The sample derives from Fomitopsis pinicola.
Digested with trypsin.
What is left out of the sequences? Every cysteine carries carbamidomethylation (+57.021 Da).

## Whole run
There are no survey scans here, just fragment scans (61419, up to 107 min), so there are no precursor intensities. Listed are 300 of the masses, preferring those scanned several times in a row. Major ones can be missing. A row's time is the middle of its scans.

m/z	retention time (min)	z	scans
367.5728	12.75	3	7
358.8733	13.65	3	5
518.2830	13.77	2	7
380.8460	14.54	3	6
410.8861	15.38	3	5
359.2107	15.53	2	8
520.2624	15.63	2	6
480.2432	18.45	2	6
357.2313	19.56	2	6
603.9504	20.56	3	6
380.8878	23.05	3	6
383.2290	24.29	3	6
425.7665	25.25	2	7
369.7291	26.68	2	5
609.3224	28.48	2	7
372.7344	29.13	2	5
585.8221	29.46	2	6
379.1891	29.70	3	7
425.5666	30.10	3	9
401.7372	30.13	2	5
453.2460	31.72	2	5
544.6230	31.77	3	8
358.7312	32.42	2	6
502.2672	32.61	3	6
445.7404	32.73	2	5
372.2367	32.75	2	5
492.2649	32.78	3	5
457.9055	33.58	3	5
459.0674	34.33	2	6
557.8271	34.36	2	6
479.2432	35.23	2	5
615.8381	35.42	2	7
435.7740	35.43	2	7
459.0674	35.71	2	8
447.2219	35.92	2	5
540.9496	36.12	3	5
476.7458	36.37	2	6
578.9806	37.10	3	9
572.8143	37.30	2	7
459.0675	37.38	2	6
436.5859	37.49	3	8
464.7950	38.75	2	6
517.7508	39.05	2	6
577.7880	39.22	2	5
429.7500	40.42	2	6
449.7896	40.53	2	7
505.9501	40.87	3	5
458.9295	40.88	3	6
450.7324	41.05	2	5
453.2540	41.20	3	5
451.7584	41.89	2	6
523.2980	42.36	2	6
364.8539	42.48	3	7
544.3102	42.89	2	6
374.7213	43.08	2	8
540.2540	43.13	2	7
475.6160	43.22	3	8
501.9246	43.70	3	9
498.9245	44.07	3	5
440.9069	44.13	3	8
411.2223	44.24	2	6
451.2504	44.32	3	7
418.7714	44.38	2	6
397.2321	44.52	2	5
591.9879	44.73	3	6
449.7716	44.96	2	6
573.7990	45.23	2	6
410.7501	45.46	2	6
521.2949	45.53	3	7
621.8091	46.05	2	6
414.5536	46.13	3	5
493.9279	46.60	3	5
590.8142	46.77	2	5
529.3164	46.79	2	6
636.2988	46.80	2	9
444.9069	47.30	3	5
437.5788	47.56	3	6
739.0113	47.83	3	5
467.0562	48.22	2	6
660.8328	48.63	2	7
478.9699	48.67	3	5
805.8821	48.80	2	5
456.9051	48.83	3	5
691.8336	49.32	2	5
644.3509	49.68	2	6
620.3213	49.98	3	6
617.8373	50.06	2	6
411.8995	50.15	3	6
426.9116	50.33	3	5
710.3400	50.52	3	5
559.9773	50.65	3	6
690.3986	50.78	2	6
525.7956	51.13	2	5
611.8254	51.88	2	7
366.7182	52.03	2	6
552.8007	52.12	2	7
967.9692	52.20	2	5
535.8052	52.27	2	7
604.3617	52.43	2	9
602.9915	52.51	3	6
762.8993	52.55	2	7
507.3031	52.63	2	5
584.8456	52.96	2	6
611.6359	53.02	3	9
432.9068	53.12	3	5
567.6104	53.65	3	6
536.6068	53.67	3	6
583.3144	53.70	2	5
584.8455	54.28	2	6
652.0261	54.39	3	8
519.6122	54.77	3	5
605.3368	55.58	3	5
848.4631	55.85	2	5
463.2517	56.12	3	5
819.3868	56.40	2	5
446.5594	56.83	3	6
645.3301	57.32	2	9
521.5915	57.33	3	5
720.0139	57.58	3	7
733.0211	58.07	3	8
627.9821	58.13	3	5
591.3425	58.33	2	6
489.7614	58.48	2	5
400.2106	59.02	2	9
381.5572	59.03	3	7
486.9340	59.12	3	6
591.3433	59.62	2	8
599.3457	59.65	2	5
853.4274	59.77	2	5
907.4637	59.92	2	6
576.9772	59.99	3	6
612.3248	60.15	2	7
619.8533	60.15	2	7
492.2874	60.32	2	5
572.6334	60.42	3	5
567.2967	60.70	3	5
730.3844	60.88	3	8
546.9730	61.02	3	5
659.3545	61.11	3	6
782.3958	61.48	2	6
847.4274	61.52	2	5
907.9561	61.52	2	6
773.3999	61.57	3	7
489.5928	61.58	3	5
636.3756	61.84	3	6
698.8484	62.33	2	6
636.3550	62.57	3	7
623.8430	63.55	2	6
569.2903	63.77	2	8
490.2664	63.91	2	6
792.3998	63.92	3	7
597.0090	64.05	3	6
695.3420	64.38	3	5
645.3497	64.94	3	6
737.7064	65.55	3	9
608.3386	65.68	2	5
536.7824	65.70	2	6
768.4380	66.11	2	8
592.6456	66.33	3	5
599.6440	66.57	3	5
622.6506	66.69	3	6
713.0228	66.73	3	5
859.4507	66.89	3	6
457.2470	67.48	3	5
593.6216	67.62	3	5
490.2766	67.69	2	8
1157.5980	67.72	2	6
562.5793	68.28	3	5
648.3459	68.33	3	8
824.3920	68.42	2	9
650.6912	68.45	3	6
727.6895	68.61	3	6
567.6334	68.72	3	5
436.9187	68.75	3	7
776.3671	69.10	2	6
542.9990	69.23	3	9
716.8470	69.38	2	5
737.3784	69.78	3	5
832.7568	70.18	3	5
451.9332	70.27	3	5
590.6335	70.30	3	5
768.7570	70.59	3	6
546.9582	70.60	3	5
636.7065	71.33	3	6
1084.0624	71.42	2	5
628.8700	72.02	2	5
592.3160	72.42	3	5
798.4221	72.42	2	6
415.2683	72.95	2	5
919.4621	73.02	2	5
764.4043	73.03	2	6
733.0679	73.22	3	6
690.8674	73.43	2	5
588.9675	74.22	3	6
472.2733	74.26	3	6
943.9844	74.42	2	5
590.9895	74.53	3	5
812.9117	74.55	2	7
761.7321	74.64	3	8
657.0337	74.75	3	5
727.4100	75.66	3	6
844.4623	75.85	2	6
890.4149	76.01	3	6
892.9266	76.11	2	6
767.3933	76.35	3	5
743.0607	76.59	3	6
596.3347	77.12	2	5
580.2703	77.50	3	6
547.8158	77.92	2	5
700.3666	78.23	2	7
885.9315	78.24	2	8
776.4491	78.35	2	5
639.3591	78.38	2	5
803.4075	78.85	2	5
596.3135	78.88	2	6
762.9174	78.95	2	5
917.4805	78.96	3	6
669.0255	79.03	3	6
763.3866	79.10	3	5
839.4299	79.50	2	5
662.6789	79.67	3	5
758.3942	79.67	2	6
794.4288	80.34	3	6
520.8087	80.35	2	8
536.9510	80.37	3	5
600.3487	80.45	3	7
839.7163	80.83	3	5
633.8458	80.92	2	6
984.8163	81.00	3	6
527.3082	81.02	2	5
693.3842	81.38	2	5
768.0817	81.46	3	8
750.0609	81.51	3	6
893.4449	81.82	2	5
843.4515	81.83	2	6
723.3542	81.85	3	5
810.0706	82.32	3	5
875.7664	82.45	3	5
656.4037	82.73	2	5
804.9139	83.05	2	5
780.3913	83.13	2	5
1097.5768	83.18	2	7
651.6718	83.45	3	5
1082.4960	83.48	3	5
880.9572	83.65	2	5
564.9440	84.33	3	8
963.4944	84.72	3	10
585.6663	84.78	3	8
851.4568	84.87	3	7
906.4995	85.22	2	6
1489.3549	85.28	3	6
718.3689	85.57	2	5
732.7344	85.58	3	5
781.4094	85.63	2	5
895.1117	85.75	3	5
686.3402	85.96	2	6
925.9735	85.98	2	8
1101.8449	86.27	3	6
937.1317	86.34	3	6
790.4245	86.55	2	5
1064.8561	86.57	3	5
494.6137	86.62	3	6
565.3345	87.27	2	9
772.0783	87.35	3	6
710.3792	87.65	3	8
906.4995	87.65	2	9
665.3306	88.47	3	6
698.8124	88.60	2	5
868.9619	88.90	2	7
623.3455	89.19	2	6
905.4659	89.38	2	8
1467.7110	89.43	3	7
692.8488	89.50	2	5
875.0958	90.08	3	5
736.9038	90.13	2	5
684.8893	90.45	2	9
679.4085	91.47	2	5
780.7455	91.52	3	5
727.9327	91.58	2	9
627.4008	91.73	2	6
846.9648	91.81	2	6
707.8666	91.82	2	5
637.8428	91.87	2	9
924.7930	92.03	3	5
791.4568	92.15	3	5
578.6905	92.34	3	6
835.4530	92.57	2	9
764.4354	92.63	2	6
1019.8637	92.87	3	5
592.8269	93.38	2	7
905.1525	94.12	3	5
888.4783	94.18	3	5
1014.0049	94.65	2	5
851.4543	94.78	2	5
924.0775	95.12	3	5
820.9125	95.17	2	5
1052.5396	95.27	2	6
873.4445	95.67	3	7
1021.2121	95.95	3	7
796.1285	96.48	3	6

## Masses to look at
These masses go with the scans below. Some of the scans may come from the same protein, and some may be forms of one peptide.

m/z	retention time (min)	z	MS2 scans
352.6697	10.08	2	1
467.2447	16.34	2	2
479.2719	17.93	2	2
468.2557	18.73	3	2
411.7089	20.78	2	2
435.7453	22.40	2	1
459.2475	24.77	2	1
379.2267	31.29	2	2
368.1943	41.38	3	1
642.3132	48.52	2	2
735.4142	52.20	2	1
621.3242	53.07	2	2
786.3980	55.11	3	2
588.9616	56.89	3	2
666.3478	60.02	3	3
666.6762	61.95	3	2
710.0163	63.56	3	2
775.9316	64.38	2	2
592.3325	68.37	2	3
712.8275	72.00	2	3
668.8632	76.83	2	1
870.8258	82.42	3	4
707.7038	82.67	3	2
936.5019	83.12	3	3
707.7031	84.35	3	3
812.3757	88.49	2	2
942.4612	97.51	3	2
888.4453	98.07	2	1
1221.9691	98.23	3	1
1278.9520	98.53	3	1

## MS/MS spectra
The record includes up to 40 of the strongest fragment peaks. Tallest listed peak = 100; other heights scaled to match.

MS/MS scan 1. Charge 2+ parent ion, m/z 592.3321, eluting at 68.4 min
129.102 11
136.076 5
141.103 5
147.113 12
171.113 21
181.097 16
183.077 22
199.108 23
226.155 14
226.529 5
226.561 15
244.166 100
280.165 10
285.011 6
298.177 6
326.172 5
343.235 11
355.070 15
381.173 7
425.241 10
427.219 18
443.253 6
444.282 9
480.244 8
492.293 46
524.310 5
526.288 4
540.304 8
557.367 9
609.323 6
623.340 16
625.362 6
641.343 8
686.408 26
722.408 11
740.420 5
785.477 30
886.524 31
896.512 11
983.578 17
Match: [+42.0106]-SAPTVEITVPK (confidence 0.99)
Identified fragments:
129.102 11 y_1-H2O
136.076 5 none
141.103 5 none
147.113 12 y_1
171.113 21 int(PT-CO)
181.097 16 int(PT-H2O)
183.077 22 b_2-H2O
199.108 23 int(PT)
226.155 14 y_2-H2O
226.529 5 none
226.561 15 none
244.166 100 y_2
280.165 10 int(PTV-H2O)
285.011 6 none
298.177 6 int(PTV)
326.172 5 none
343.235 11 y_3
355.070 15 none
381.173 7 b_4-H2O
425.241 10 none
427.219 18 int(PTVE)
443.253 6 int(TVEI)
444.282 9 y_4
480.244 8 b_5-H2O
492.293 46 y_9²⁺
524.310 5 none
526.288 4 none
540.304 8 int(PTVEI)
557.367 9 y_5
609.323 6 none
623.340 16 none
625.362 6 none
641.343 8 none
686.408 26 y_6
722.408 11 none
740.420 5 none
785.477 30 y_7
886.524 31 y_8
896.512 11 none
983.578 17 y_9

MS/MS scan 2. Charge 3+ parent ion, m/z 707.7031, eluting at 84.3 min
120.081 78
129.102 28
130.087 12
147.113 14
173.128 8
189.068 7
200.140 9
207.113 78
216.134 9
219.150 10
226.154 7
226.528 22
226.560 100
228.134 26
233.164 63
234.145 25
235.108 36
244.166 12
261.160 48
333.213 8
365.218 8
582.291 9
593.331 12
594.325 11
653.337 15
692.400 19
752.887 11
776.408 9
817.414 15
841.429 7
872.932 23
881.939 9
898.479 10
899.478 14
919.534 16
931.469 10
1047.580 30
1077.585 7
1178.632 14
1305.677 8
Match: LFVQESIYDKFM[+15.9949]SALVSK (confidence 0.90)
Identified fragments:
120.081 78 imm F
129.102 28 y_1-H2O
130.087 12 y_1-NH3
147.113 14 y_1
173.128 8 none
189.068 7 none
200.140 9 none
207.113 78 none
216.134 9 y_2-H2O
219.150 10 none
226.154 7 none
226.528 22 none
226.560 100 none
228.134 26 none
233.164 63 a_2
234.145 25 y_2
235.108 36 none
244.166 12 none
261.160 48 b_2
333.213 8 y_3
365.218 8 none
582.291 9 none
593.331 12 none
594.325 11 none
653.337 15 none
692.400 19 none
752.887 11 y_13²⁺
776.408 9 none
817.414 15 y_14²⁺
841.429 7 none
872.932 23 y_15-NH3²⁺
881.939 9 none
898.479 10 y_8
899.478 14 none
919.534 16 none
931.469 10 none
1047.580 30 none
1077.585 7 none
1178.632 14 none
1305.677 8 none
Another precursor seems to contribute: SFMGANIVVEFAK (2+, m/z 706.87): b_2 235.108, y_3 365.218, y_5 593.331, y_6 692.400, y_10 1047.580, y_11 1178.632

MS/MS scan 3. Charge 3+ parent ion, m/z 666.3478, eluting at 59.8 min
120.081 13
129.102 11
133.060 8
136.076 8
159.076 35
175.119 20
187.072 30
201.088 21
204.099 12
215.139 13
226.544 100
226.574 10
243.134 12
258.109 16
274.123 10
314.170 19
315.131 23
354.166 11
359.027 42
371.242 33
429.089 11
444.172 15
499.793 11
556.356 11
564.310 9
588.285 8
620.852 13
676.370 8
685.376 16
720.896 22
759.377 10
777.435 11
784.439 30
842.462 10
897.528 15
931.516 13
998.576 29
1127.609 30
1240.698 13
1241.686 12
Match: DAQELAELETLNNGKPVR (confidence 0.99)
Identified fragments:
120.081 13 none
129.102 11 none
133.060 8 none
136.076 8 none
159.076 35 a_2
175.119 20 y_1
187.072 30 b_2
201.088 21 int(AE)
204.099 12 none
215.139 13 int(TL)
226.544 100 none
226.574 10 none
243.134 12 int(EL)
258.109 16 int(QE)
274.123 10 none
314.170 19 int(ELA)
315.131 23 b_3
354.166 11 none
359.027 42 none
371.242 33 y_3
429.089 11 none
444.172 15 b_4
499.793 11 y_9²⁺
556.356 11 y_5
564.310 9 y_10²⁺
588.285 8 none
620.852 13 y_11²⁺
676.370 8 y_12-H2O²⁺
685.376 16 y_12²⁺
720.896 22 y_13²⁺
759.377 10 none
777.435 11 y_14²⁺
784.439 30 y_7
842.462 10 none
897.528 15 y_8
931.516 13 none
998.576 29 y_9
1127.609 30 y_10
1240.698 13 y_11
1241.686 12 none

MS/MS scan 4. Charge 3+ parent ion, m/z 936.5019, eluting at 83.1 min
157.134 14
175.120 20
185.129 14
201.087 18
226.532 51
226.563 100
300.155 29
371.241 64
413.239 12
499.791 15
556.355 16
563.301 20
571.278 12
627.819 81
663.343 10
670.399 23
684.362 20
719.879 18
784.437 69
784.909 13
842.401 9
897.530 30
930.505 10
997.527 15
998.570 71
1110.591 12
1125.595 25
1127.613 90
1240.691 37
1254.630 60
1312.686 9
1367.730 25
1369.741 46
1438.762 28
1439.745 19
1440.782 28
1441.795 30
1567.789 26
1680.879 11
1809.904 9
Compared with scan 3, the neutral mass is about 810.46 Da heavier. Shared peaks include scan 3's y_3, y_5, y_7, y_8, y_9, y_9²⁺, y_10 and y_11. Shifted by that mass: that scan's b_2 to 997.527 (b_9 here), b_3 to 1125.595 (b_10 here), b_4 to 1254.630 (b_11 here).
Match: LADLIERDAQELAELETLNNGKPVR (confidence 0.99)
Identified fragments:
157.134 14 a_2
175.120 20 y_1
185.129 14 b_2
201.087 18 int(AE)
226.532 51 none
226.563 100 none
300.155 29 b_3
371.241 64 y_3
413.239 12 b_4
499.791 15 y_9²⁺
556.355 16 y_5
563.301 20 b_10²⁺
571.278 12 none
627.819 81 b_11²⁺
663.343 10 none
670.399 23 y_6
684.362 20 b_12²⁺
719.879 18 b_13²⁺
784.437 69 y_7
784.909 13 none
842.401 9 none
897.530 30 y_8
930.505 10 parent-H2O³⁺
997.527 15 b_9
998.570 71 y_9
1110.591 12 y_10-NH3
1125.595 25 b_10
1127.613 90 y_10
1240.691 37 y_11
1254.630 60 b_11
1312.686 9 none
1367.730 25 b_12
1369.741 46 y_12
1438.762 28 b_13
1439.745 19 none
1440.782 28 y_13
1441.795 30 y_13 iso1
1567.789 26 b_14
1680.879 11 b_15
1809.904 9 b_16

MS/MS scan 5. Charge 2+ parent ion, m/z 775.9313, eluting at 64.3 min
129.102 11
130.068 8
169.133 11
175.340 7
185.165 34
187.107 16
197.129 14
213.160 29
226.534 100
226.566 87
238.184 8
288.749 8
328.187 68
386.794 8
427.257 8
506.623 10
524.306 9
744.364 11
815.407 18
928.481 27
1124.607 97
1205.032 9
Match: VLDVPVLATEQNPR (confidence 0.99)
Identified fragments:
129.102 11 none
130.068 8 none
169.133 11 int(VP-CO)
175.340 7 none
185.165 34 a_2
187.107 16 none
197.129 14 int(VP)
213.160 29 b_2
226.534 100 none
226.566 87 none
238.184 8 none
288.749 8 none
328.187 68 b_3
386.794 8 none
427.257 8 b_4
506.623 10 none
524.306 9 b_5
744.364 11 y_6
815.407 18 y_7
928.481 27 y_8
1124.607 97 y_10
1205.032 9 none

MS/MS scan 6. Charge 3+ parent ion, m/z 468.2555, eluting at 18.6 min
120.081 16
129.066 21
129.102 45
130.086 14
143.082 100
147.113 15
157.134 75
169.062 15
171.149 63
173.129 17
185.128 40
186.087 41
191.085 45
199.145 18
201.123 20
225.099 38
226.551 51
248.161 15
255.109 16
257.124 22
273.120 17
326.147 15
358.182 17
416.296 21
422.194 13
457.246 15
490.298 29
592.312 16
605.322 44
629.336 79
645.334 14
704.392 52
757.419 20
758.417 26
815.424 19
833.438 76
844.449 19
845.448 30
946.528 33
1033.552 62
Match: IAGQSLEVDNKTK (confidence 0.99)
Identified fragments:
120.081 16 none
129.066 21 none
129.102 45 y_1-H2O
130.086 14 y_1-NH3
143.082 100 none
147.113 15 y_1
157.134 75 a_2
169.062 15 none
171.149 63 none
173.129 17 none
185.128 40 b_2
186.087 41 none
191.085 45 none
199.145 18 none
201.123 20 none
225.099 38 none
226.551 51 none
248.161 15 y_2
255.109 16 int(GQS-H2O)
257.124 22 int(AGQ)
273.120 17 int(GQS)
326.147 15 none
358.182 17 none
416.296 21 none
422.194 13 none
457.246 15 b_5
490.298 29 y_4
592.312 16 none
605.322 44 y_5
629.336 79 none
645.334 14 y_12²⁺
704.392 52 y_6
757.419 20 none
758.417 26 none
815.424 19 y_7-H2O
833.438 76 y_7
844.449 19 none
845.448 30 none
946.528 33 y_8
1033.552 62 y_9

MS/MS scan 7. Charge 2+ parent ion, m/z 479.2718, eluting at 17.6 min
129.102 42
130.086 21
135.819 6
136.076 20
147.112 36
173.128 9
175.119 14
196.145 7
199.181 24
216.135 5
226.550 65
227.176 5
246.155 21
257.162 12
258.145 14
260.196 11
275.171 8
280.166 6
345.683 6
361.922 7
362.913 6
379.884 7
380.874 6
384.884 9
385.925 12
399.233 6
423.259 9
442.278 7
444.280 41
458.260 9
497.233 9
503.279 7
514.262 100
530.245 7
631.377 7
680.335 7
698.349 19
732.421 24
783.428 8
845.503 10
Match: RLEDPSLK (confidence 0.95)
Identified fragments:
129.102 42 y_1-H2O
130.086 21 y_1-NH3
135.819 6 none
136.076 20 none
147.112 36 y_1
173.128 9 none
175.119 14 none
196.145 7 none
199.181 24 none
216.135 5 none
226.550 65 none
227.176 5 none
246.155 21 none
257.162 12 none
258.145 14 none
260.196 11 y_2
275.171 8 none
280.166 6 none
345.683 6 none
361.922 7 none
362.913 6 none
379.884 7 none
380.874 6 none
384.884 9 none
385.925 12 none
399.233 6 b_3
423.259 9 none
442.278 7 none
444.280 41 y_4
458.260 9 none
497.233 9 b_4-NH3
503.279 7 none
514.262 100 b_4
530.245 7 none
631.377 7 none
680.335 7 b_6-H2O
698.349 19 b_6
732.421 24 none
783.428 8 y_7-H2O
845.503 10 none

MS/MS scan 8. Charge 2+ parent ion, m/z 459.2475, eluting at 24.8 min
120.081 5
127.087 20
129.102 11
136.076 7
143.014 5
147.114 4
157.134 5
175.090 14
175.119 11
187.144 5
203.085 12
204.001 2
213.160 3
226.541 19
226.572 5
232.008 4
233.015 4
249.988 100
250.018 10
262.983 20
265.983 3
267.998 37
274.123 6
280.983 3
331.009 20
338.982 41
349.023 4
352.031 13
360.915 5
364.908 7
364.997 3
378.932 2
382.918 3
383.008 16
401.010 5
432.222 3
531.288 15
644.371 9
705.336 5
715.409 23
Match: AMAIVQER (confidence 0.99)
Identified fragments:
120.081 5 none
127.087 20 none
129.102 11 none
136.076 7 none
143.014 5 none
147.114 4 none
157.134 5 none
175.090 14 a_2
175.119 11 y_1
187.144 5 none
203.085 12 b_2
204.001 2 none
213.160 3 none
226.541 19 none
226.572 5 none
232.008 4 none
233.015 4 none
249.988 100 none
250.018 10 none
262.983 20 none
265.983 3 none
267.998 37 none
274.123 6 b_3
280.983 3 none
331.009 20 none
338.982 41 none
349.023 4 none
352.031 13 none
360.915 5 none
364.908 7 none
364.997 3 none
378.932 2 none
382.918 3 none
383.008 16 none
401.010 5 none
432.222 3 y_3
531.288 15 y_4
644.371 9 y_5
705.336 5 none
715.409 23 y_6

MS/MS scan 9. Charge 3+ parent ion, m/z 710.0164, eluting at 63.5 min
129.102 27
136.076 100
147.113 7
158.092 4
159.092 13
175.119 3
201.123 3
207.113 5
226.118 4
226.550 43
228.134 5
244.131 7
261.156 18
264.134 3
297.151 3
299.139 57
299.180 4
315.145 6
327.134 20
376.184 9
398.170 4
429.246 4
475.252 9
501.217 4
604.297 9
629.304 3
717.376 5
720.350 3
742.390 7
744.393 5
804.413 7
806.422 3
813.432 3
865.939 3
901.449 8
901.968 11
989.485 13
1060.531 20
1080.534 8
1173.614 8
Match: YYAGWADKIAGQSLEVDNK (confidence 0.99)
Identified fragments:
129.102 27 y_1-H2O
136.076 100 imm Y
147.113 7 y_1
158.092 4 none
159.092 13 imm W
175.119 3 none
201.123 3 int(SL)
207.113 5 none
226.118 4 none
226.550 43 none
228.134 5 none
244.131 7 y_2-NH3
261.156 18 y_2
264.134 3 none
297.151 3 none
299.139 57 a_2
299.180 4 none
315.145 6 int(AGW)
327.134 20 b_2
376.184 9 y_3
398.170 4 b_3
429.246 4 none
475.252 9 y_4
501.217 4 none
604.297 9 y_5
629.304 3 none
717.376 5 y_6
720.350 3 none
742.390 7 none
744.393 5 y_14²⁺
804.413 7 y_7
806.422 3 none
813.432 3 none
865.939 3 y_16²⁺
901.449 8 y_17²⁺
901.968 11 none
989.485 13 y_9
1060.531 20 y_10
1080.534 8 none
1173.614 8 y_11

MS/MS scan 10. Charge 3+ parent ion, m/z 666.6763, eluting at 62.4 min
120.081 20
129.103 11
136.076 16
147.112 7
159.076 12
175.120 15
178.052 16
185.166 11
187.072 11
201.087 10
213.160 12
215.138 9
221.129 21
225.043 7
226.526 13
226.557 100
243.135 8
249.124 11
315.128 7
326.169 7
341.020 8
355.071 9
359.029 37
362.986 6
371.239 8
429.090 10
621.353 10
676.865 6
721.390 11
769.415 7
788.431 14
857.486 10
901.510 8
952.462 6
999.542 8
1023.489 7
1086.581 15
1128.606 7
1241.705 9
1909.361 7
Relative to scan 3, the neutral mass is about 0.99 Da heavier. Recurring here: that scan's b_2, b_3, y_1 and y_3. Shifted by that mass, divided by the ion's charge: scan 3's y_9 to 999.542, y_10 to 1128.606, y_11 to 1241.705, y_11²⁺ to 621.353, y_13²⁺ to 721.390.
Match: DAQELAELETLNN[+0.9840]GKPVR (confidence 0.75); alternatively DAQELAELETLN[+0.9840]NGKPVR (confidence 0.15)
The doubt is over which residue is modified.
Identified fragments (first sequence):
120.081 20 none
129.103 11 none
136.076 16 none
147.112 7 none
159.076 12 a_2
175.120 15 y_1
178.052 16 none
185.166 11 none
187.072 11 b_2
201.087 10 none
213.160 12 none
215.138 9 none
221.129 21 none
225.043 7 none
226.526 13 none
226.557 100 none
243.135 8 none
249.124 11 none
315.128 7 b_3
326.169 7 none
341.020 8 none
355.071 9 none
359.029 37 none
362.986 6 none
371.239 8 y_3
429.090 10 none
621.353 10 y_11²⁺
676.865 6 y_12-H2O²⁺
721.390 11 y_13²⁺
769.415 7 y_14-NH3²⁺
788.431 14 none
857.486 10 none
901.510 8 none
952.462 6 none
999.542 8 y_9
1023.489 7 none
1086.581 15 none
1128.606 7 y_10
1241.705 9 y_11
1909.361 7 none

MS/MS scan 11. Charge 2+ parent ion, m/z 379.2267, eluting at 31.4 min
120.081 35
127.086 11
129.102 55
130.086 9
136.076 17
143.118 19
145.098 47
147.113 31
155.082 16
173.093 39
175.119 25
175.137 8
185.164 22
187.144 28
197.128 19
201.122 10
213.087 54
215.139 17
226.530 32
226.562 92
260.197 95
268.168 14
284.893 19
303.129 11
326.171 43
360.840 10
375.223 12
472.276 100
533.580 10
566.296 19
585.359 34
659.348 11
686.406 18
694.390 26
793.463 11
Match: ATLPDIK (confidence 0.99)
Identified fragments:
120.081 35 none
127.086 11 none
129.102 55 y_1-H2O
130.086 9 y_1-NH3
136.076 17 none
143.118 19 none
145.098 47 a_2
147.113 31 y_1
155.082 16 b_2-H2O
173.093 39 b_2
175.119 25 none
175.137 8 none
185.164 22 none
187.144 28 int(TL-CO)
197.128 19 int(TL-H2O)
201.122 10 none
213.087 54 int(PD)
215.139 17 int(TL)
226.530 32 none
226.562 92 none
260.197 95 y_2
268.168 14 b_3-H2O
284.893 19 none
303.129 11 none
326.171 43 int(LPD)
360.840 10 none
375.223 12 y_3
472.276 100 y_4
533.580 10 none
566.296 19 none
585.359 34 y_5
659.348 11 none
686.406 18 y_6
694.390 26 none
793.463 11 none

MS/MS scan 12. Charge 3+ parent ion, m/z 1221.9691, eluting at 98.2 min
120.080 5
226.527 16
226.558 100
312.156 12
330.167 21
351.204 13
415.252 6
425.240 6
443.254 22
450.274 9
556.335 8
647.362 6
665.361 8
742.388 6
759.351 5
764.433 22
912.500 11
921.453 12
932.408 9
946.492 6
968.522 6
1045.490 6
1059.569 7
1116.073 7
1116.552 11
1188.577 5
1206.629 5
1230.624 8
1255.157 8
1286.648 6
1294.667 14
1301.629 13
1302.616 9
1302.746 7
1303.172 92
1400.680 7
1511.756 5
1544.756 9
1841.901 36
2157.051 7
Match: LSELIVEAGFPPGVVNTVPSLGSVGGAALSSHMDIDK (confidence 0.90)
Identified fragments:
120.080 5 imm F
226.527 16 none
226.558 100 none
312.156 12 b_3-H2O
330.167 21 b_3
351.204 13 int(PPGV)
415.252 6 a_4
425.240 6 b_4-H2O
443.254 22 b_4
450.274 9 int(PPGVV)
556.335 8 b_5
647.362 6 none
665.361 8 none
742.388 6 none
759.351 5 none
764.433 22 none
912.500 11 b_9
921.453 12 y_19²⁺
932.408 9 y_8
946.492 6 none
968.522 6 none
1045.490 6 y_9
1059.569 7 b_10
1116.073 7 none
1116.552 11 y_10
1188.577 5 none
1206.629 5 none
1230.624 8 none
1255.157 8 none
1286.648 6 none
1294.667 14 y_27-NH3²⁺
1301.629 13 y_13
1302.616 9 none
1302.746 7 none
1303.172 92 y_27²⁺
1400.680 7 y_14
1511.756 5 none
1544.756 9 y_16
1841.901 36 y_19
2157.051 7 none

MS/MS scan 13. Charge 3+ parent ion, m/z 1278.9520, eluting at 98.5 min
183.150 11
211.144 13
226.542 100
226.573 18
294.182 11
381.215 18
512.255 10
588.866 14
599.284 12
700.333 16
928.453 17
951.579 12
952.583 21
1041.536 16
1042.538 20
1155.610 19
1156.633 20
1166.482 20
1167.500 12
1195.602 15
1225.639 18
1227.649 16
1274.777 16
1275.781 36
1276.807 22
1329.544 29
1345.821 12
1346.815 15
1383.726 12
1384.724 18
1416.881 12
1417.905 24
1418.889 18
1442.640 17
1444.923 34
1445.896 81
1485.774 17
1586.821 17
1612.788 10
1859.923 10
Match: SPHIIFESADLDQATNWALLGILYNTGQDCTAGSR (confidence 0.60)
Identified fragments:
183.150 11 none
211.144 13 none
226.542 100 none
226.573 18 none
294.182 11 none
381.215 18 none
512.255 10 none
588.866 14 none
599.284 12 none
700.333 16 none
928.453 17 none
951.579 12 none
952.583 21 none
1041.536 16 none
1042.538 20 none
1155.610 19 none
1156.633 20 none
1166.482 20 y_11
1167.500 12 none
1195.602 15 none
1225.639 18 none
1227.649 16 none
1274.777 16 none
1275.781 36 none
1276.807 22 none
1329.544 29 y_12
1345.821 12 none
1346.815 15 none
1383.726 12 none
1384.724 18 none
1416.881 12 none
1417.905 24 none
1418.889 18 none
1442.640 17 y_13
1444.923 34 none
1445.896 81 none
1485.774 17 none
1586.821 17 none
1612.788 10 none
1859.923 10 none
Another precursor seems to contribute: GLPITEALRPLIAVPTTAGTGSETTGTAILDITSMSFK (3+, m/z 1277.69): y_2 294.182, y_3 381.215, y_4 512.255, y_5 599.284, y_6 700.333, b_12 1274.777, b_13 1345.821, y_13 1383.726

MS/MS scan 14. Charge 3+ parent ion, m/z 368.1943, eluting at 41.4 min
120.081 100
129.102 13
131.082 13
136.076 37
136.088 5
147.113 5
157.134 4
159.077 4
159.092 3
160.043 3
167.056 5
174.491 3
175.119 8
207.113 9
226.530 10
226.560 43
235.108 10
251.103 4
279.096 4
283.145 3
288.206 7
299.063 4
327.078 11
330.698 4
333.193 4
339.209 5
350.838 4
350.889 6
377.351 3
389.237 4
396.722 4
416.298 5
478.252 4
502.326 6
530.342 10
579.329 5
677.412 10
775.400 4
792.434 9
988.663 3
Match: FYDFNKIR (confidence 0.99)
Identified fragments:
120.081 100 imm F
129.102 13 none
131.082 13 none
136.076 37 imm Y
136.088 5 none
147.113 5 none
157.134 4 none
159.077 4 none
159.092 3 none
160.043 3 none
167.056 5 none
174.491 3 none
175.119 8 y_1
207.113 9 none
226.530 10 none
226.560 43 none
235.108 10 none
251.103 4 int(YD-CO)
279.096 4 int(YD)
283.145 3 a_2
288.206 7 y_2
299.063 4 none
327.078 11 none
330.698 4 y_5-NH3²⁺
333.193 4 none
339.209 5 y_5²⁺
350.838 4 none
350.889 6 none
377.351 3 none
389.237 4 none
396.722 4 y_6²⁺
416.298 5 y_3
478.252 4 y_7²⁺
502.326 6 none
530.342 10 y_4
579.329 5 none
677.412 10 y_5
775.400 4 none
792.434 9 y_6
988.663 3 none

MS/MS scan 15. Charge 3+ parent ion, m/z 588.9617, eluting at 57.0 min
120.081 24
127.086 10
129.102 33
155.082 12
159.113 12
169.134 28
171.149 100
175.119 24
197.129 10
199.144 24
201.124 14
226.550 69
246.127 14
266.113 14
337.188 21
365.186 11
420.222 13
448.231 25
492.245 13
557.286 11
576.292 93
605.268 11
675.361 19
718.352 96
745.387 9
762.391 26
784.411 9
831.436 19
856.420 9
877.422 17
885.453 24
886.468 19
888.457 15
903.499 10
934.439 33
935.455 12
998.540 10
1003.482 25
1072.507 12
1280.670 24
Match: IARDFDIGDSVQCLR (confidence 0.99)
Identified fragments:
120.081 24 imm F
127.086 10 none
129.102 33 none
155.082 12 none
159.113 12 none
169.134 28 none
171.149 100 none
175.119 24 y_1
197.129 10 none
199.144 24 none
201.124 14 none
226.550 69 none
246.127 14 none
266.113 14 none
337.188 21 none
365.186 11 none
420.222 13 none
448.231 25 y_3
492.245 13 none
557.286 11 none
576.292 93 y_4
605.268 11 none
675.361 19 y_5
718.352 96 b_6
745.387 9 none
762.391 26 y_6
784.411 9 none
831.436 19 b_7
856.420 9 none
877.422 17 y_7
885.453 24 none
886.468 19 none
888.457 15 b_8
903.499 10 none
934.439 33 y_8
935.455 12 none
998.540 10 none
1003.482 25 b_9
1072.507 12 b_10-H2O
1280.670 24 none

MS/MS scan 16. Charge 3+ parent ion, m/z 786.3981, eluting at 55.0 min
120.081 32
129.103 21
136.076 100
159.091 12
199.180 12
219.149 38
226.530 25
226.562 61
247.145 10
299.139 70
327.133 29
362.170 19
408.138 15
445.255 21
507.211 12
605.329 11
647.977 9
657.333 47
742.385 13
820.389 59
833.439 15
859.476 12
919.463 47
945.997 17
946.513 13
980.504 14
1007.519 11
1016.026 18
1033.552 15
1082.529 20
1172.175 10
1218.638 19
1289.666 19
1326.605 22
Relative to scan 9, this peptide measures about 229.15 Da heavier. Recurring here: scan 9's b_2. Moved by the same mass: scan 9's y_3 to 605.329 (y_5 here), y_5 to 833.439 (y_7 here), y_6 to 946.513 (y_8 here), y_7 to 1033.552 (y_9 here), y_9 to 1218.638 (y_11 here).
Match: YYAGWADKIAGQSLEVDNKTK (confidence 0.90)
Identified fragments:
120.081 32 none
129.103 21 y_1-H2O
136.076 100 imm Y
159.091 12 imm W
199.180 12 none
219.149 38 none
226.530 25 none
226.562 61 none
247.145 10 none
299.139 70 a_2
327.133 29 b_2
362.170 19 none
408.138 15 none
445.255 21 none
507.211 12 none
605.329 11 y_5
647.977 9 none
657.333 47 none
742.385 13 none
820.389 59 none
833.439 15 y_7
859.476 12 none
919.463 47 none
945.997 17 none
946.513 13 y_8
980.504 14 y_18²⁺
1007.519 11 y_19-NH3²⁺
1016.026 18 y_19²⁺
1033.552 15 y_9
1082.529 20 none
1172.175 10 none
1218.638 19 y_11
1289.666 19 y_12
1326.605 22 none
Another precursor seems to contribute: FVDEYVYPDAQAR (2+, m/z 786.87): b_2 247.145, b_3 362.170, y_6 657.333, y_7 820.389, y_8 919.463, y_9 1082.529

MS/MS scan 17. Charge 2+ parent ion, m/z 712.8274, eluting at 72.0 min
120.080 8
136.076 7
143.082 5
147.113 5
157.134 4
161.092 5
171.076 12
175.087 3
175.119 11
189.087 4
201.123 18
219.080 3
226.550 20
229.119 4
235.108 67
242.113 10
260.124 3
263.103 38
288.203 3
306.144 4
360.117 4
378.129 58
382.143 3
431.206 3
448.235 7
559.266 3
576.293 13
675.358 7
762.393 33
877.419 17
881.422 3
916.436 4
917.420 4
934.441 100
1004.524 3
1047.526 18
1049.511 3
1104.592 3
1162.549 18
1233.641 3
Compared with scan 15, this peptide measures about 340.22 Da lighter. Shared peaks include that scan's y_1, y_3, y_4, y_5, y_6, y_7 and y_8. Moved by the same mass: that scan's b_6 to 378.129 (b_3 here).
Match: DFDIGDSVQCLR (confidence 0.99)
Identified fragments:
120.080 8 imm F
136.076 7 none
143.082 5 none
147.113 5 none
157.134 4 none
161.092 5 none
171.076 12 none
175.087 3 none
175.119 11 y_1
189.087 4 none
201.123 18 int(DI-CO)
219.080 3 none
226.550 20 none
229.119 4 int(DI)
235.108 67 a_2
242.113 10 none
260.124 3 none
263.103 38 b_2
288.203 3 y_2
306.144 4 none
360.117 4 b_3-H2O
378.129 58 b_3
382.143 3 none
431.206 3 y_3-NH3
448.235 7 y_3
559.266 3 y_4-NH3
576.293 13 y_4
675.358 7 y_5
762.393 33 y_6
877.419 17 y_7
881.422 3 none
916.436 4 y_8-H2O
917.420 4 y_8-NH3
934.441 100 y_8
1004.524 3 none
1047.526 18 y_9
1049.511 3 none
1104.592 3 none
1162.549 18 y_10
1233.641 3 none

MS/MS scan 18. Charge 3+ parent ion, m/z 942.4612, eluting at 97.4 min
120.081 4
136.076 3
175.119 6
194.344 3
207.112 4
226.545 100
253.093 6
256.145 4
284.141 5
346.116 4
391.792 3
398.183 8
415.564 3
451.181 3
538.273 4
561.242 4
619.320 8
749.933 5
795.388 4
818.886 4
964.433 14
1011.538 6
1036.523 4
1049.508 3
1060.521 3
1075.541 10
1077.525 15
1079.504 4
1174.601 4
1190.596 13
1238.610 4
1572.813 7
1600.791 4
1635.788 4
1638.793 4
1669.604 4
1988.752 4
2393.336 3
Match: HDPIGVCGQIIPWNYPIQM[+15.9949]WAWK (confidence 0.90)
Identified fragments:
120.081 4 none
136.076 3 imm Y
175.119 6 none
194.344 3 none
207.112 4 none
226.545 100 none
253.093 6 b_2
256.145 4 none
284.141 5 none
346.116 4 int(CGQ)
391.792 3 none
398.183 8 int(PWN)
415.564 3 none
451.181 3 none
538.273 4 y_8²⁺
561.242 4 int(PWNY)
619.320 8 b_6
749.933 5 none
795.388 4 none
818.886 4 none
964.433 14 b_9
1011.538 6 y_8-CH4SO
1036.523 4 b_18-NH3²⁺
1049.508 3 none
1060.521 3 none
1075.541 10 y_8
1077.525 15 b_10
1079.504 4 none
1174.601 4 y_9-CH4SO
1190.596 13 b_11
1238.610 4 y_9
1572.813 7 none
1600.791 4 none
1635.788 4 y_12
1638.793 4 none
1669.604 4 none
1988.752 4 none
2393.336 3 none

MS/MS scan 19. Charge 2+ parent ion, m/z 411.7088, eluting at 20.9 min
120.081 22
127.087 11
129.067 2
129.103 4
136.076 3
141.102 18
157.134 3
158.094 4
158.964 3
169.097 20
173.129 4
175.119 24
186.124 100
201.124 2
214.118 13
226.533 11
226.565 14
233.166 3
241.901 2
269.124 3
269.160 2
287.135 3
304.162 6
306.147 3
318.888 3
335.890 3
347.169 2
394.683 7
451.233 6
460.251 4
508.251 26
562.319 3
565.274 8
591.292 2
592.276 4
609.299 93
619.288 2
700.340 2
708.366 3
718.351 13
Match: NVTGFER (confidence 0.99)
Identified fragments:
120.081 22 imm F
127.087 11 none
129.067 2 none
129.103 4 none
136.076 3 none
141.102 18 none
157.134 3 none
158.094 4 y_1-NH3
158.964 3 none
169.097 20 none
173.129 4 int(VT-CO)
175.119 24 y_1
186.124 100 a_2
201.124 2 int(VT)
214.118 13 b_2
226.533 11 none
226.565 14 none
233.166 3 none
241.901 2 none
269.124 3 none
269.160 2 none
287.135 3 y_2-NH3
304.162 6 y_2
306.147 3 int(TGF)
318.888 3 none
335.890 3 none
347.169 2 none
394.683 7 none
451.233 6 y_3
460.251 4 none
508.251 26 y_4
562.319 3 none
565.274 8 none
591.292 2 y_5-H2O
592.276 4 y_5-NH3
609.299 93 y_5
619.288 2 none
700.340 2 none
708.366 3 y_6
718.351 13 none

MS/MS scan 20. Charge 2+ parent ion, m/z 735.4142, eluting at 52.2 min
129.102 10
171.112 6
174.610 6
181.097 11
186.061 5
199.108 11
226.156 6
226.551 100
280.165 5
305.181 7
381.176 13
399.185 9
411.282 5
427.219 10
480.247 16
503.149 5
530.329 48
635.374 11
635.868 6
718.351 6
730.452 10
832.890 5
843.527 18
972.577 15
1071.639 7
Against scan 1, the neutral mass is about 286.16 Da heavier. Moved by the same mass: scan 1's y_2 to 530.329 (y_5 here), y_4 to 730.452 (y_7 here), y_5 to 843.527 (y_8 here), y_6 to 972.577 (y_9 here), y_7 to 1071.639 (y_10 here).
Match: [+42.0106]-SAPTVEITVPKTGK (confidence 0.99)
Identified fragments:
129.102 10 y_1-H2O
171.112 6 int(PT-CO)
174.610 6 none
181.097 11 int(PT-H2O)
186.061 5 none
199.108 11 int(PT)
226.156 6 int(PK)
226.551 100 none
280.165 5 none
305.181 7 y_3
381.176 13 b_4-H2O
399.185 9 b_4
411.282 5 none
427.219 10 int(PTVE)
480.247 16 b_5-H2O
503.149 5 none
530.329 48 y_5
635.374 11 y_12²⁺
635.868 6 none
718.351 6 none
730.452 10 y_7
832.890 5 none
843.527 18 y_8
972.577 15 y_9
1071.639 7 y_10

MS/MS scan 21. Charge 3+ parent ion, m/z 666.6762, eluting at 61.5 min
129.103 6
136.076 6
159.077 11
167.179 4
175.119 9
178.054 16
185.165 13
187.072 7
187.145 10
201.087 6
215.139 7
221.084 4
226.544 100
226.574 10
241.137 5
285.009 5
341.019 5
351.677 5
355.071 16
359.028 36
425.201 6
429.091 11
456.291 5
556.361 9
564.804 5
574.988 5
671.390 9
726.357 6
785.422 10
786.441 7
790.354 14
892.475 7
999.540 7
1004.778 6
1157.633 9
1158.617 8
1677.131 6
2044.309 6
Compared with scan 3, this peptide measures about 0.99 Da heavier. The peaks in common include that scan's b_2, y_1 and y_5. Moved by the same mass, divided by the ion's charge: that scan's y_7 to 785.422, y_9 to 999.540, y_10²⁺ to 564.804.
Match: DAQELAELETLNN[+0.9840]GKPVR (confidence 0.85)
Identified fragments:
129.103 6 none
136.076 6 none
159.077 11 a_2
167.179 4 none
175.119 9 y_1
178.054 16 none
185.165 13 none
187.072 7 b_2
187.145 10 none
201.087 6 none
215.139 7 none
221.084 4 none
226.544 100 none
226.574 10 none
241.137 5 none
285.009 5 none
341.019 5 none
351.677 5 none
355.071 16 none
359.028 36 none
425.201 6 none
429.091 11 none
456.291 5 none
556.361 9 y_5
564.804 5 y_10²⁺
574.988 5 none
671.390 9 y_6
726.357 6 none
785.422 10 y_7
786.441 7 none
790.354 14 none
892.475 7 none
999.540 7 y_9
1004.778 6 none
1157.633 9 none
1158.617 8 none
1677.131 6 none
2044.309 6 none

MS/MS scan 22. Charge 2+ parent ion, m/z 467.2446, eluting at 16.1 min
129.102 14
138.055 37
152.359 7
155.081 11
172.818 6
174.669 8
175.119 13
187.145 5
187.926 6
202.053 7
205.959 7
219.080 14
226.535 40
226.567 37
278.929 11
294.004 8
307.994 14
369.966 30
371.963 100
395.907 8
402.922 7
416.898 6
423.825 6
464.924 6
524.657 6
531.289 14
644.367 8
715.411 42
Against scan 8, the neutral mass is about 15.99 Da heavier. Shared peaks include scan 8's y_1, y_4, y_5 and y_6. Shifted by that mass: scan 8's b_2 to 219.080.
Match: AM[+15.9949]AIVQER (confidence 0.99)
Identified fragments:
129.102 14 none
138.055 37 none
152.359 7 none
155.081 11 b_2-CH4SO
172.818 6 none
174.669 8 none
175.119 13 y_1
187.145 5 none
187.926 6 none
202.053 7 none
205.959 7 none
219.080 14 b_2
226.535 40 none
226.567 37 none
278.929 11 none
294.004 8 none
307.994 14 none
369.966 30 none
371.963 100 none
395.907 8 none
402.922 7 none
416.898 6 none
423.825 6 none
464.924 6 none
524.657 6 none
531.289 14 y_4
644.367 8 y_5
715.411 42 y_6

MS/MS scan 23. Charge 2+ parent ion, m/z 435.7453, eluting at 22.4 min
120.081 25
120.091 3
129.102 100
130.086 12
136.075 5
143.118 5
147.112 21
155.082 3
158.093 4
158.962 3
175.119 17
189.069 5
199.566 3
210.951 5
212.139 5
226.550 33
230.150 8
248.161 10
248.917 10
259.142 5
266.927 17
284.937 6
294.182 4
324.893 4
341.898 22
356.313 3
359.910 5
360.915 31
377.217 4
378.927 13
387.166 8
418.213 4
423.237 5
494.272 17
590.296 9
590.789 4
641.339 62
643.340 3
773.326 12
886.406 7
Match: TKFAFTR (confidence 0.95)
Identified fragments:
120.081 25 imm F
120.091 3 none
129.102 100 none
130.086 12 none
136.075 5 none
143.118 5 none
147.112 21 none
155.082 3 none
158.093 4 y_1-NH3
158.962 3 none
175.119 17 y_1
189.069 5 none
199.566 3 none
210.951 5 none
212.139 5 b_2-H2O
226.550 33 none
230.150 8 b_2
248.161 10 none
248.917 10 none
259.142 5 y_2-NH3
266.927 17 none
284.937 6 none
294.182 4 none
324.893 4 none
341.898 22 none
356.313 3 none
359.910 5 none
360.915 31 none
377.217 4 b_3
378.927 13 none
387.166 8 none
418.213 4 none
423.237 5 y_3
494.272 17 y_4
590.296 9 none
590.789 4 none
641.339 62 y_5
643.340 3 none
773.326 12 none
886.406 7 none

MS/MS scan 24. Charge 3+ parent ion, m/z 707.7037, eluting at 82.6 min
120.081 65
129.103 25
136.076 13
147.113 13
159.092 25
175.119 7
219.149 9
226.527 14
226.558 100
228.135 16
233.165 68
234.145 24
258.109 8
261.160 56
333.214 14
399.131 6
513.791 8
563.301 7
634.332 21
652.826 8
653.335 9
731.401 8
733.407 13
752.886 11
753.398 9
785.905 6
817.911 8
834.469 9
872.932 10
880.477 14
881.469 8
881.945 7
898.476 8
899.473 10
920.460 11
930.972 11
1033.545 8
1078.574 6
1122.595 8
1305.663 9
The same precursor as scan 2, but 2 min earlier. The peaks in common include scan 2's b_2, y_1, y_2, y_3, y_8 and y_13²⁺.
Match: LFVQESIYDKFM[+15.9949]SALVSK (confidence 0.90)
Identified fragments:
120.081 65 imm F
129.103 25 y_1-H2O
136.076 13 imm Y
147.113 13 y_1
159.092 25 none
175.119 7 none
219.149 9 none
226.527 14 none
226.558 100 none
228.135 16 int(VQ)
233.165 68 a_2
234.145 24 y_2
258.109 8 int(QE)
261.160 56 b_2
333.214 14 y_3
399.131 6 none
513.791 8 y_9²⁺
563.301 7 none
634.332 21 none
652.826 8 y_11²⁺
653.335 9 none
731.401 8 none
733.407 13 none
752.886 11 y_13²⁺
753.398 9 none
785.905 6 none
817.911 8 none
834.469 9 y_8-CH4SO
872.932 10 y_15-NH3²⁺
880.477 14 y_8-H2O
881.469 8 none
881.945 7 none
898.476 8 y_8
899.473 10 none
920.460 11 none
930.972 11 y_16²⁺
1033.545 8 none
1078.574 6 none
1122.595 8 none
1305.663 9 none
Another precursor seems to contribute: WNDELGPGKELFVASGMLR (3+, m/z 707.03): y_1 175.119, y_5 563.301, y_6 634.332, y_7 733.407, y_10 1122.595

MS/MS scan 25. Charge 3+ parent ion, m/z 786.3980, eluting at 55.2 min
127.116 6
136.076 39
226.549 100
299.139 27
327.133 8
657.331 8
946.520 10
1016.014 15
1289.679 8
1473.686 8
Same precursor as scan 16 and at about the same time. The peaks in common include scan 16's b_2, y_8, y_12 and y_19²⁺.
Match: YYAGWADKIAGQSLEVDNKTK (confidence 0.60)
Identified fragments:
127.116 6 none
136.076 39 imm Y
226.549 100 none
299.139 27 a_2
327.133 8 b_2
657.331 8 none
946.520 10 y_8
1016.014 15 y_19²⁺
1289.679 8 y_12
1473.686 8 none

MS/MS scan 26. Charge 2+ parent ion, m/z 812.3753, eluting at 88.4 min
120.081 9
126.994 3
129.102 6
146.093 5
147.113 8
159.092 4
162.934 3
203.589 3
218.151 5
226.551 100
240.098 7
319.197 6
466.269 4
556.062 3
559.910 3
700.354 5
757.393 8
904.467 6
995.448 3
Match: QQDNSFFGSFFTAK (confidence 0.99)
Identified fragments:
120.081 9 imm F
126.994 3 none
129.102 6 y_1-H2O
146.093 5 none
147.113 8 y_1
159.092 4 none
162.934 3 none
203.589 3 none
218.151 5 y_2
226.551 100 none
240.098 7 b_2-NH3
319.197 6 y_3
466.269 4 y_4
556.062 3 none
559.910 3 none
700.354 5 none
757.393 8 y_7
904.467 6 y_8
995.448 3 none

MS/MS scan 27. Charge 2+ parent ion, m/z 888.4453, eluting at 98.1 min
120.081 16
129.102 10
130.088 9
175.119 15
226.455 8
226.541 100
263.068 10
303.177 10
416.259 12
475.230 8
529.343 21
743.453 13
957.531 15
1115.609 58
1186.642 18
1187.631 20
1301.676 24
Match: VDLM[+15.9949]DAGTDVVDILAGR (confidence 0.99)
Identified fragments:
120.081 16 none
129.102 10 none
130.088 9 none
175.119 15 y_1
226.455 8 none
226.541 100 none
263.068 10 int(M[+15.9949]D)
303.177 10 y_3
416.259 12 y_4
475.230 8 b_4
529.343 21 y_5
743.453 13 y_7
957.531 15 y_9
1115.609 58 y_11
1186.642 18 y_12
1187.631 20 none
1301.676 24 y_13

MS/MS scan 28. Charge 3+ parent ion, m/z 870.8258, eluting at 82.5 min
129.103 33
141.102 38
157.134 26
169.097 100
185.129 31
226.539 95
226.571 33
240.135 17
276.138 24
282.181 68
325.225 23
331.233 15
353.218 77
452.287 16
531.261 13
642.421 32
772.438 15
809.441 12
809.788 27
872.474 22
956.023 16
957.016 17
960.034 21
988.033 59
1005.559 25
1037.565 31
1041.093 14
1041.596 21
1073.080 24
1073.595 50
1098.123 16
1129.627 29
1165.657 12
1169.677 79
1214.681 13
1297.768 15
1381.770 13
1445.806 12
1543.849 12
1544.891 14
Match: IAPALAVGCTIVM[+15.9949]KPSELTPLTALK (confidence 0.90)
Identified fragments:
129.103 33 y_1-H2O
141.102 38 int(AP-CO)
157.134 26 a_2
169.097 100 int(AP)
185.129 31 b_2
226.539 95 none
226.571 33 none
240.135 17 int(APA)
276.138 24 int(M[+15.9949]K)
282.181 68 b_3
325.225 23 a_4
331.233 15 y_3
353.218 77 b_4
452.287 16 int(PALAV)
531.261 13 none
642.421 32 y_6
772.438 15 y_14²⁺
809.441 12 none
809.788 27 none
872.474 22 none
956.023 16 none
957.016 17 none
960.034 21 none
988.033 59 y_18²⁺
1005.559 25 none
1037.565 31 y_19²⁺
1041.093 14 y_20-CH4SO²⁺
1041.596 21 y_20-CH4SO²⁺ iso1
1073.080 24 y_20²⁺
1073.595 50 none
1098.123 16 none
1129.627 29 y_21²⁺
1165.657 12 none
1169.677 79 y_11
1214.681 13 none
1297.768 15 y_12
1381.770 13 none
1445.806 12 none
1543.849 12 none
1544.891 14 none

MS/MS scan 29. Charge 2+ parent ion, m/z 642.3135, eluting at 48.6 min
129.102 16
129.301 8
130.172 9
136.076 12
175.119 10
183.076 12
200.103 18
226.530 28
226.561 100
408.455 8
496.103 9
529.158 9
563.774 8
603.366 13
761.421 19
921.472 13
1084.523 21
Match: AQYCGTPFLAR (confidence 0.99)
Identified fragments:
129.102 16 none
129.301 8 none
130.172 9 none
136.076 12 imm Y
175.119 10 y_1
183.076 12 b_2-NH3
200.103 18 b_2
226.530 28 none
226.561 100 none
408.455 8 none
496.103 9 none
529.158 9 none
563.774 8 none
603.366 13 y_5
761.421 19 y_7
921.472 13 y_8
1084.523 21 y_9

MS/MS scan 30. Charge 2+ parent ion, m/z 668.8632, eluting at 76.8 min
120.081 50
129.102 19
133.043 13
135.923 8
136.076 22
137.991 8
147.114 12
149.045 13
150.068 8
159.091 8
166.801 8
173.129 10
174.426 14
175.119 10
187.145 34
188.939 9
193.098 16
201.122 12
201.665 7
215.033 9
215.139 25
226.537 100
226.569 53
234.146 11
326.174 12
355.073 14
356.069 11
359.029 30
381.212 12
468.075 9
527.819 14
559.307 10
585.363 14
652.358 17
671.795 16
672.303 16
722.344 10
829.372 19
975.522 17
Match: TLFSMATPEVLK (confidence 0.90)
Identified fragments:
120.081 50 imm F
129.102 19 y_1-H2O
133.043 13 none
135.923 8 none
136.076 22 none
137.991 8 none
147.114 12 y_1
149.045 13 none
150.068 8 none
159.091 8 none
166.801 8 none
173.129 10 none
174.426 14 none
175.119 10 none
187.145 34 a_2
188.939 9 none
193.098 16 none
201.122 12 none
201.665 7 none
215.033 9 none
215.139 25 b_2
226.537 100 none
226.569 53 none
234.146 11 none
326.174 12 none
355.073 14 none
356.069 11 none
359.029 30 none
381.212 12 none
468.075 9 none
527.819 14 none
559.307 10 none
585.363 14 y_5
652.358 17 none
671.795 16 none
672.303 16 none
722.344 10 none
829.372 19 none
975.522 17 y_9

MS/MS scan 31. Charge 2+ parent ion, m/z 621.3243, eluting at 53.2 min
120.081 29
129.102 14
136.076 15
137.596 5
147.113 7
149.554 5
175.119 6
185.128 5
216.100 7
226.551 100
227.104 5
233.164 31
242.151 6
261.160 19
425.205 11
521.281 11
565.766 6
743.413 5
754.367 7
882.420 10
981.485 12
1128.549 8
Match: LFVQESIYDK (confidence 0.99)
Identified fragments:
120.081 29 imm F
129.102 14 y_1-H2O
136.076 15 imm Y
137.596 5 none
147.113 7 y_1
149.554 5 none
175.119 6 none
185.128 5 none
216.100 7 none
226.551 100 none
227.104 5 none
233.164 31 a_2
242.151 6 none
261.160 19 b_2
425.205 11 y_3
521.281 11 none
565.766 6 none
743.413 5 none
754.367 7 y_6
882.420 10 y_7
981.485 12 y_8
1128.549 8 y_9

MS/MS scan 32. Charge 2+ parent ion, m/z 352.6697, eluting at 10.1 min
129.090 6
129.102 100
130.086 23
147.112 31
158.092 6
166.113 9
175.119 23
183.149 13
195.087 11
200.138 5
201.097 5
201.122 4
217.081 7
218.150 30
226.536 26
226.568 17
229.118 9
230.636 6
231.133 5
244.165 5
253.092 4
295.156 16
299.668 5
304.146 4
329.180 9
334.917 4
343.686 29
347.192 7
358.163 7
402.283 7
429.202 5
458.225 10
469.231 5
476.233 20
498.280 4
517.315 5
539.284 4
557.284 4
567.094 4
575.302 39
Match: no peptide assigned

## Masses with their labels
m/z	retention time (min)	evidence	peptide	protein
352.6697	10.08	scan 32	unassigned	-
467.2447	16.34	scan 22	AM[+15.9949]AIVQER	Vacuolar protein sorting-associated protein 1 (S8E045)
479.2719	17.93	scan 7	RLEDPSLK	Vacuolar protein sorting-associated protein 1 (S8E045)
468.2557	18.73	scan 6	IAGQSLEVDNKTK	Aldehyde dehydrogenase domain-containing protein (S8DXK2)
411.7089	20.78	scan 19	NVTGFER	Aldehyde dehydrogenase domain-containing protein (S8DXK2)
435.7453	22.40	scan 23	TKFAFTR	Aldehyde dehydrogenase domain-containing protein (S8DXK2)
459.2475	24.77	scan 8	AMAIVQER	Vacuolar protein sorting-associated protein 1 (S8E045)
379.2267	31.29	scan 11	ATLPDIK	Vacuolar protein sorting-associated protein 1 (S8E045)
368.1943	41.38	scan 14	FYDFNKIR	Vacuolar protein sorting-associated protein 1 (S8E045)
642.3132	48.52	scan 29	AQYCGTPFLAR	Vacuolar protein sorting-associated protein 1 (S8E045)
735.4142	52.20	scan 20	[+42.0106]-SAPTVEITVPKTGK	Aldehyde dehydrogenase domain-containing protein (S8DXK2)
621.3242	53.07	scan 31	LFVQESIYDK	Aldehyde dehydrogenase domain-containing protein (S8DXK2)
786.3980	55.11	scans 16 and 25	YYAGWADKIAGQSLEVDNKTK	Aldehyde dehydrogenase domain-containing protein (S8DXK2)
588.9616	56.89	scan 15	IARDFDIGDSVQCLR	Aldehyde dehydrogenase domain-containing protein (S8DXK2)
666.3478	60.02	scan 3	DAQELAELETLNNGKPVR	Aldehyde dehydrogenase domain-containing protein (S8DXK2)
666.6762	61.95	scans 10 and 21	DAQELAELETLNN[+0.9840]GKPVR	Aldehyde dehydrogenase domain-containing protein (S8DXK2)
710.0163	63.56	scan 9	YYAGWADKIAGQSLEVDNK	Aldehyde dehydrogenase domain-containing protein (S8DXK2)
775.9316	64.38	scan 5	VLDVPVLATEQNPR	Isochorismatase-like domain-containing protein (S8EIG1)
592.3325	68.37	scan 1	[+42.0106]-SAPTVEITVPK	Aldehyde dehydrogenase domain-containing protein (S8DXK2)
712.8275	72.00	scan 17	DFDIGDSVQCLR	Aldehyde dehydrogenase domain-containing protein (S8DXK2)
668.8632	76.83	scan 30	TLFSMATPEVLK	Isochorismatase-like domain-containing protein (S8EIG1)
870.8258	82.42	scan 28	IAPALAVGCTIVM[+15.9949]KPSELTPLTALK	Aldehyde dehydrogenase domain-containing protein (S8DXK2)
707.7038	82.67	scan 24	LFVQESIYDKFM[+15.9949]SALVSK	Aldehyde dehydrogenase domain-containing protein (S8DXK2)
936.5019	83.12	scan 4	LADLIERDAQELAELETLNNGKPVR	Aldehyde dehydrogenase domain-containing protein (S8DXK2)
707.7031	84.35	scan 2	LFVQESIYDKFM[+15.9949]SALVSK	Aldehyde dehydrogenase domain-containing protein (S8DXK2)
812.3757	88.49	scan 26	QQDNSFFGSFFTAK	Vacuolar protein sorting-associated protein 1 (S8E045)
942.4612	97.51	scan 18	HDPIGVCGQIIPWNYPIQM[+15.9949]WAWK	Aldehyde dehydrogenase domain-containing protein (S8DXK2)
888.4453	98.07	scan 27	VDLM[+15.9949]DAGTDVVDILAGR	Vacuolar protein sorting-associated protein 1 (S8E045)
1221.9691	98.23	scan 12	LSELIVEAGFPPGVVNTVPSLGSVGGAALSSHMDIDK	Aldehyde dehydrogenase domain-containing protein (S8DXK2)
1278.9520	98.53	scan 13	SPHIIFESADLDQATNWALLGILYNTGQDCTAGSR (uncertain)	Aldehyde dehydrogenase domain-containing protein (S8DXK2), if the peptide is right

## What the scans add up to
- Scans 1, 2, 3, 4, 6, 9, 10, 12, 15, 16, 17, 18, 19, 20, 21, 23, 24, 28 and 31: 16 peptides of Aldehyde dehydrogenase domain-containing protein (FOMPIDRAFT_1168103, S8DXK2, Fomitopsis schrenkii). These scans cover residues 2-15, 79-85, 92-242 and 310-327 of its 505 residues. Scans 13 and 25 may belong here too.
- Scans 5 and 30: 2 peptides of Isochorismatase-like domain-containing protein (FOMPIDRAFT_1047103, S8EIG1, Fomitopsis schrenkii). These scans cover residues 7-20 and 45-56 of its 170 residues.
- Scans 7, 8, 11, 14, 22, 26, 27 and 29: 7 peptides of Vacuolar protein sorting-associated protein 1 (FOMPIDRAFT_1051435, S8E045, Fomitopsis schrenkii). These scans cover residues 113-120, 229-245, 291-301, 313-319, 438-445, 521-528 and 561-574 of its 692 residues.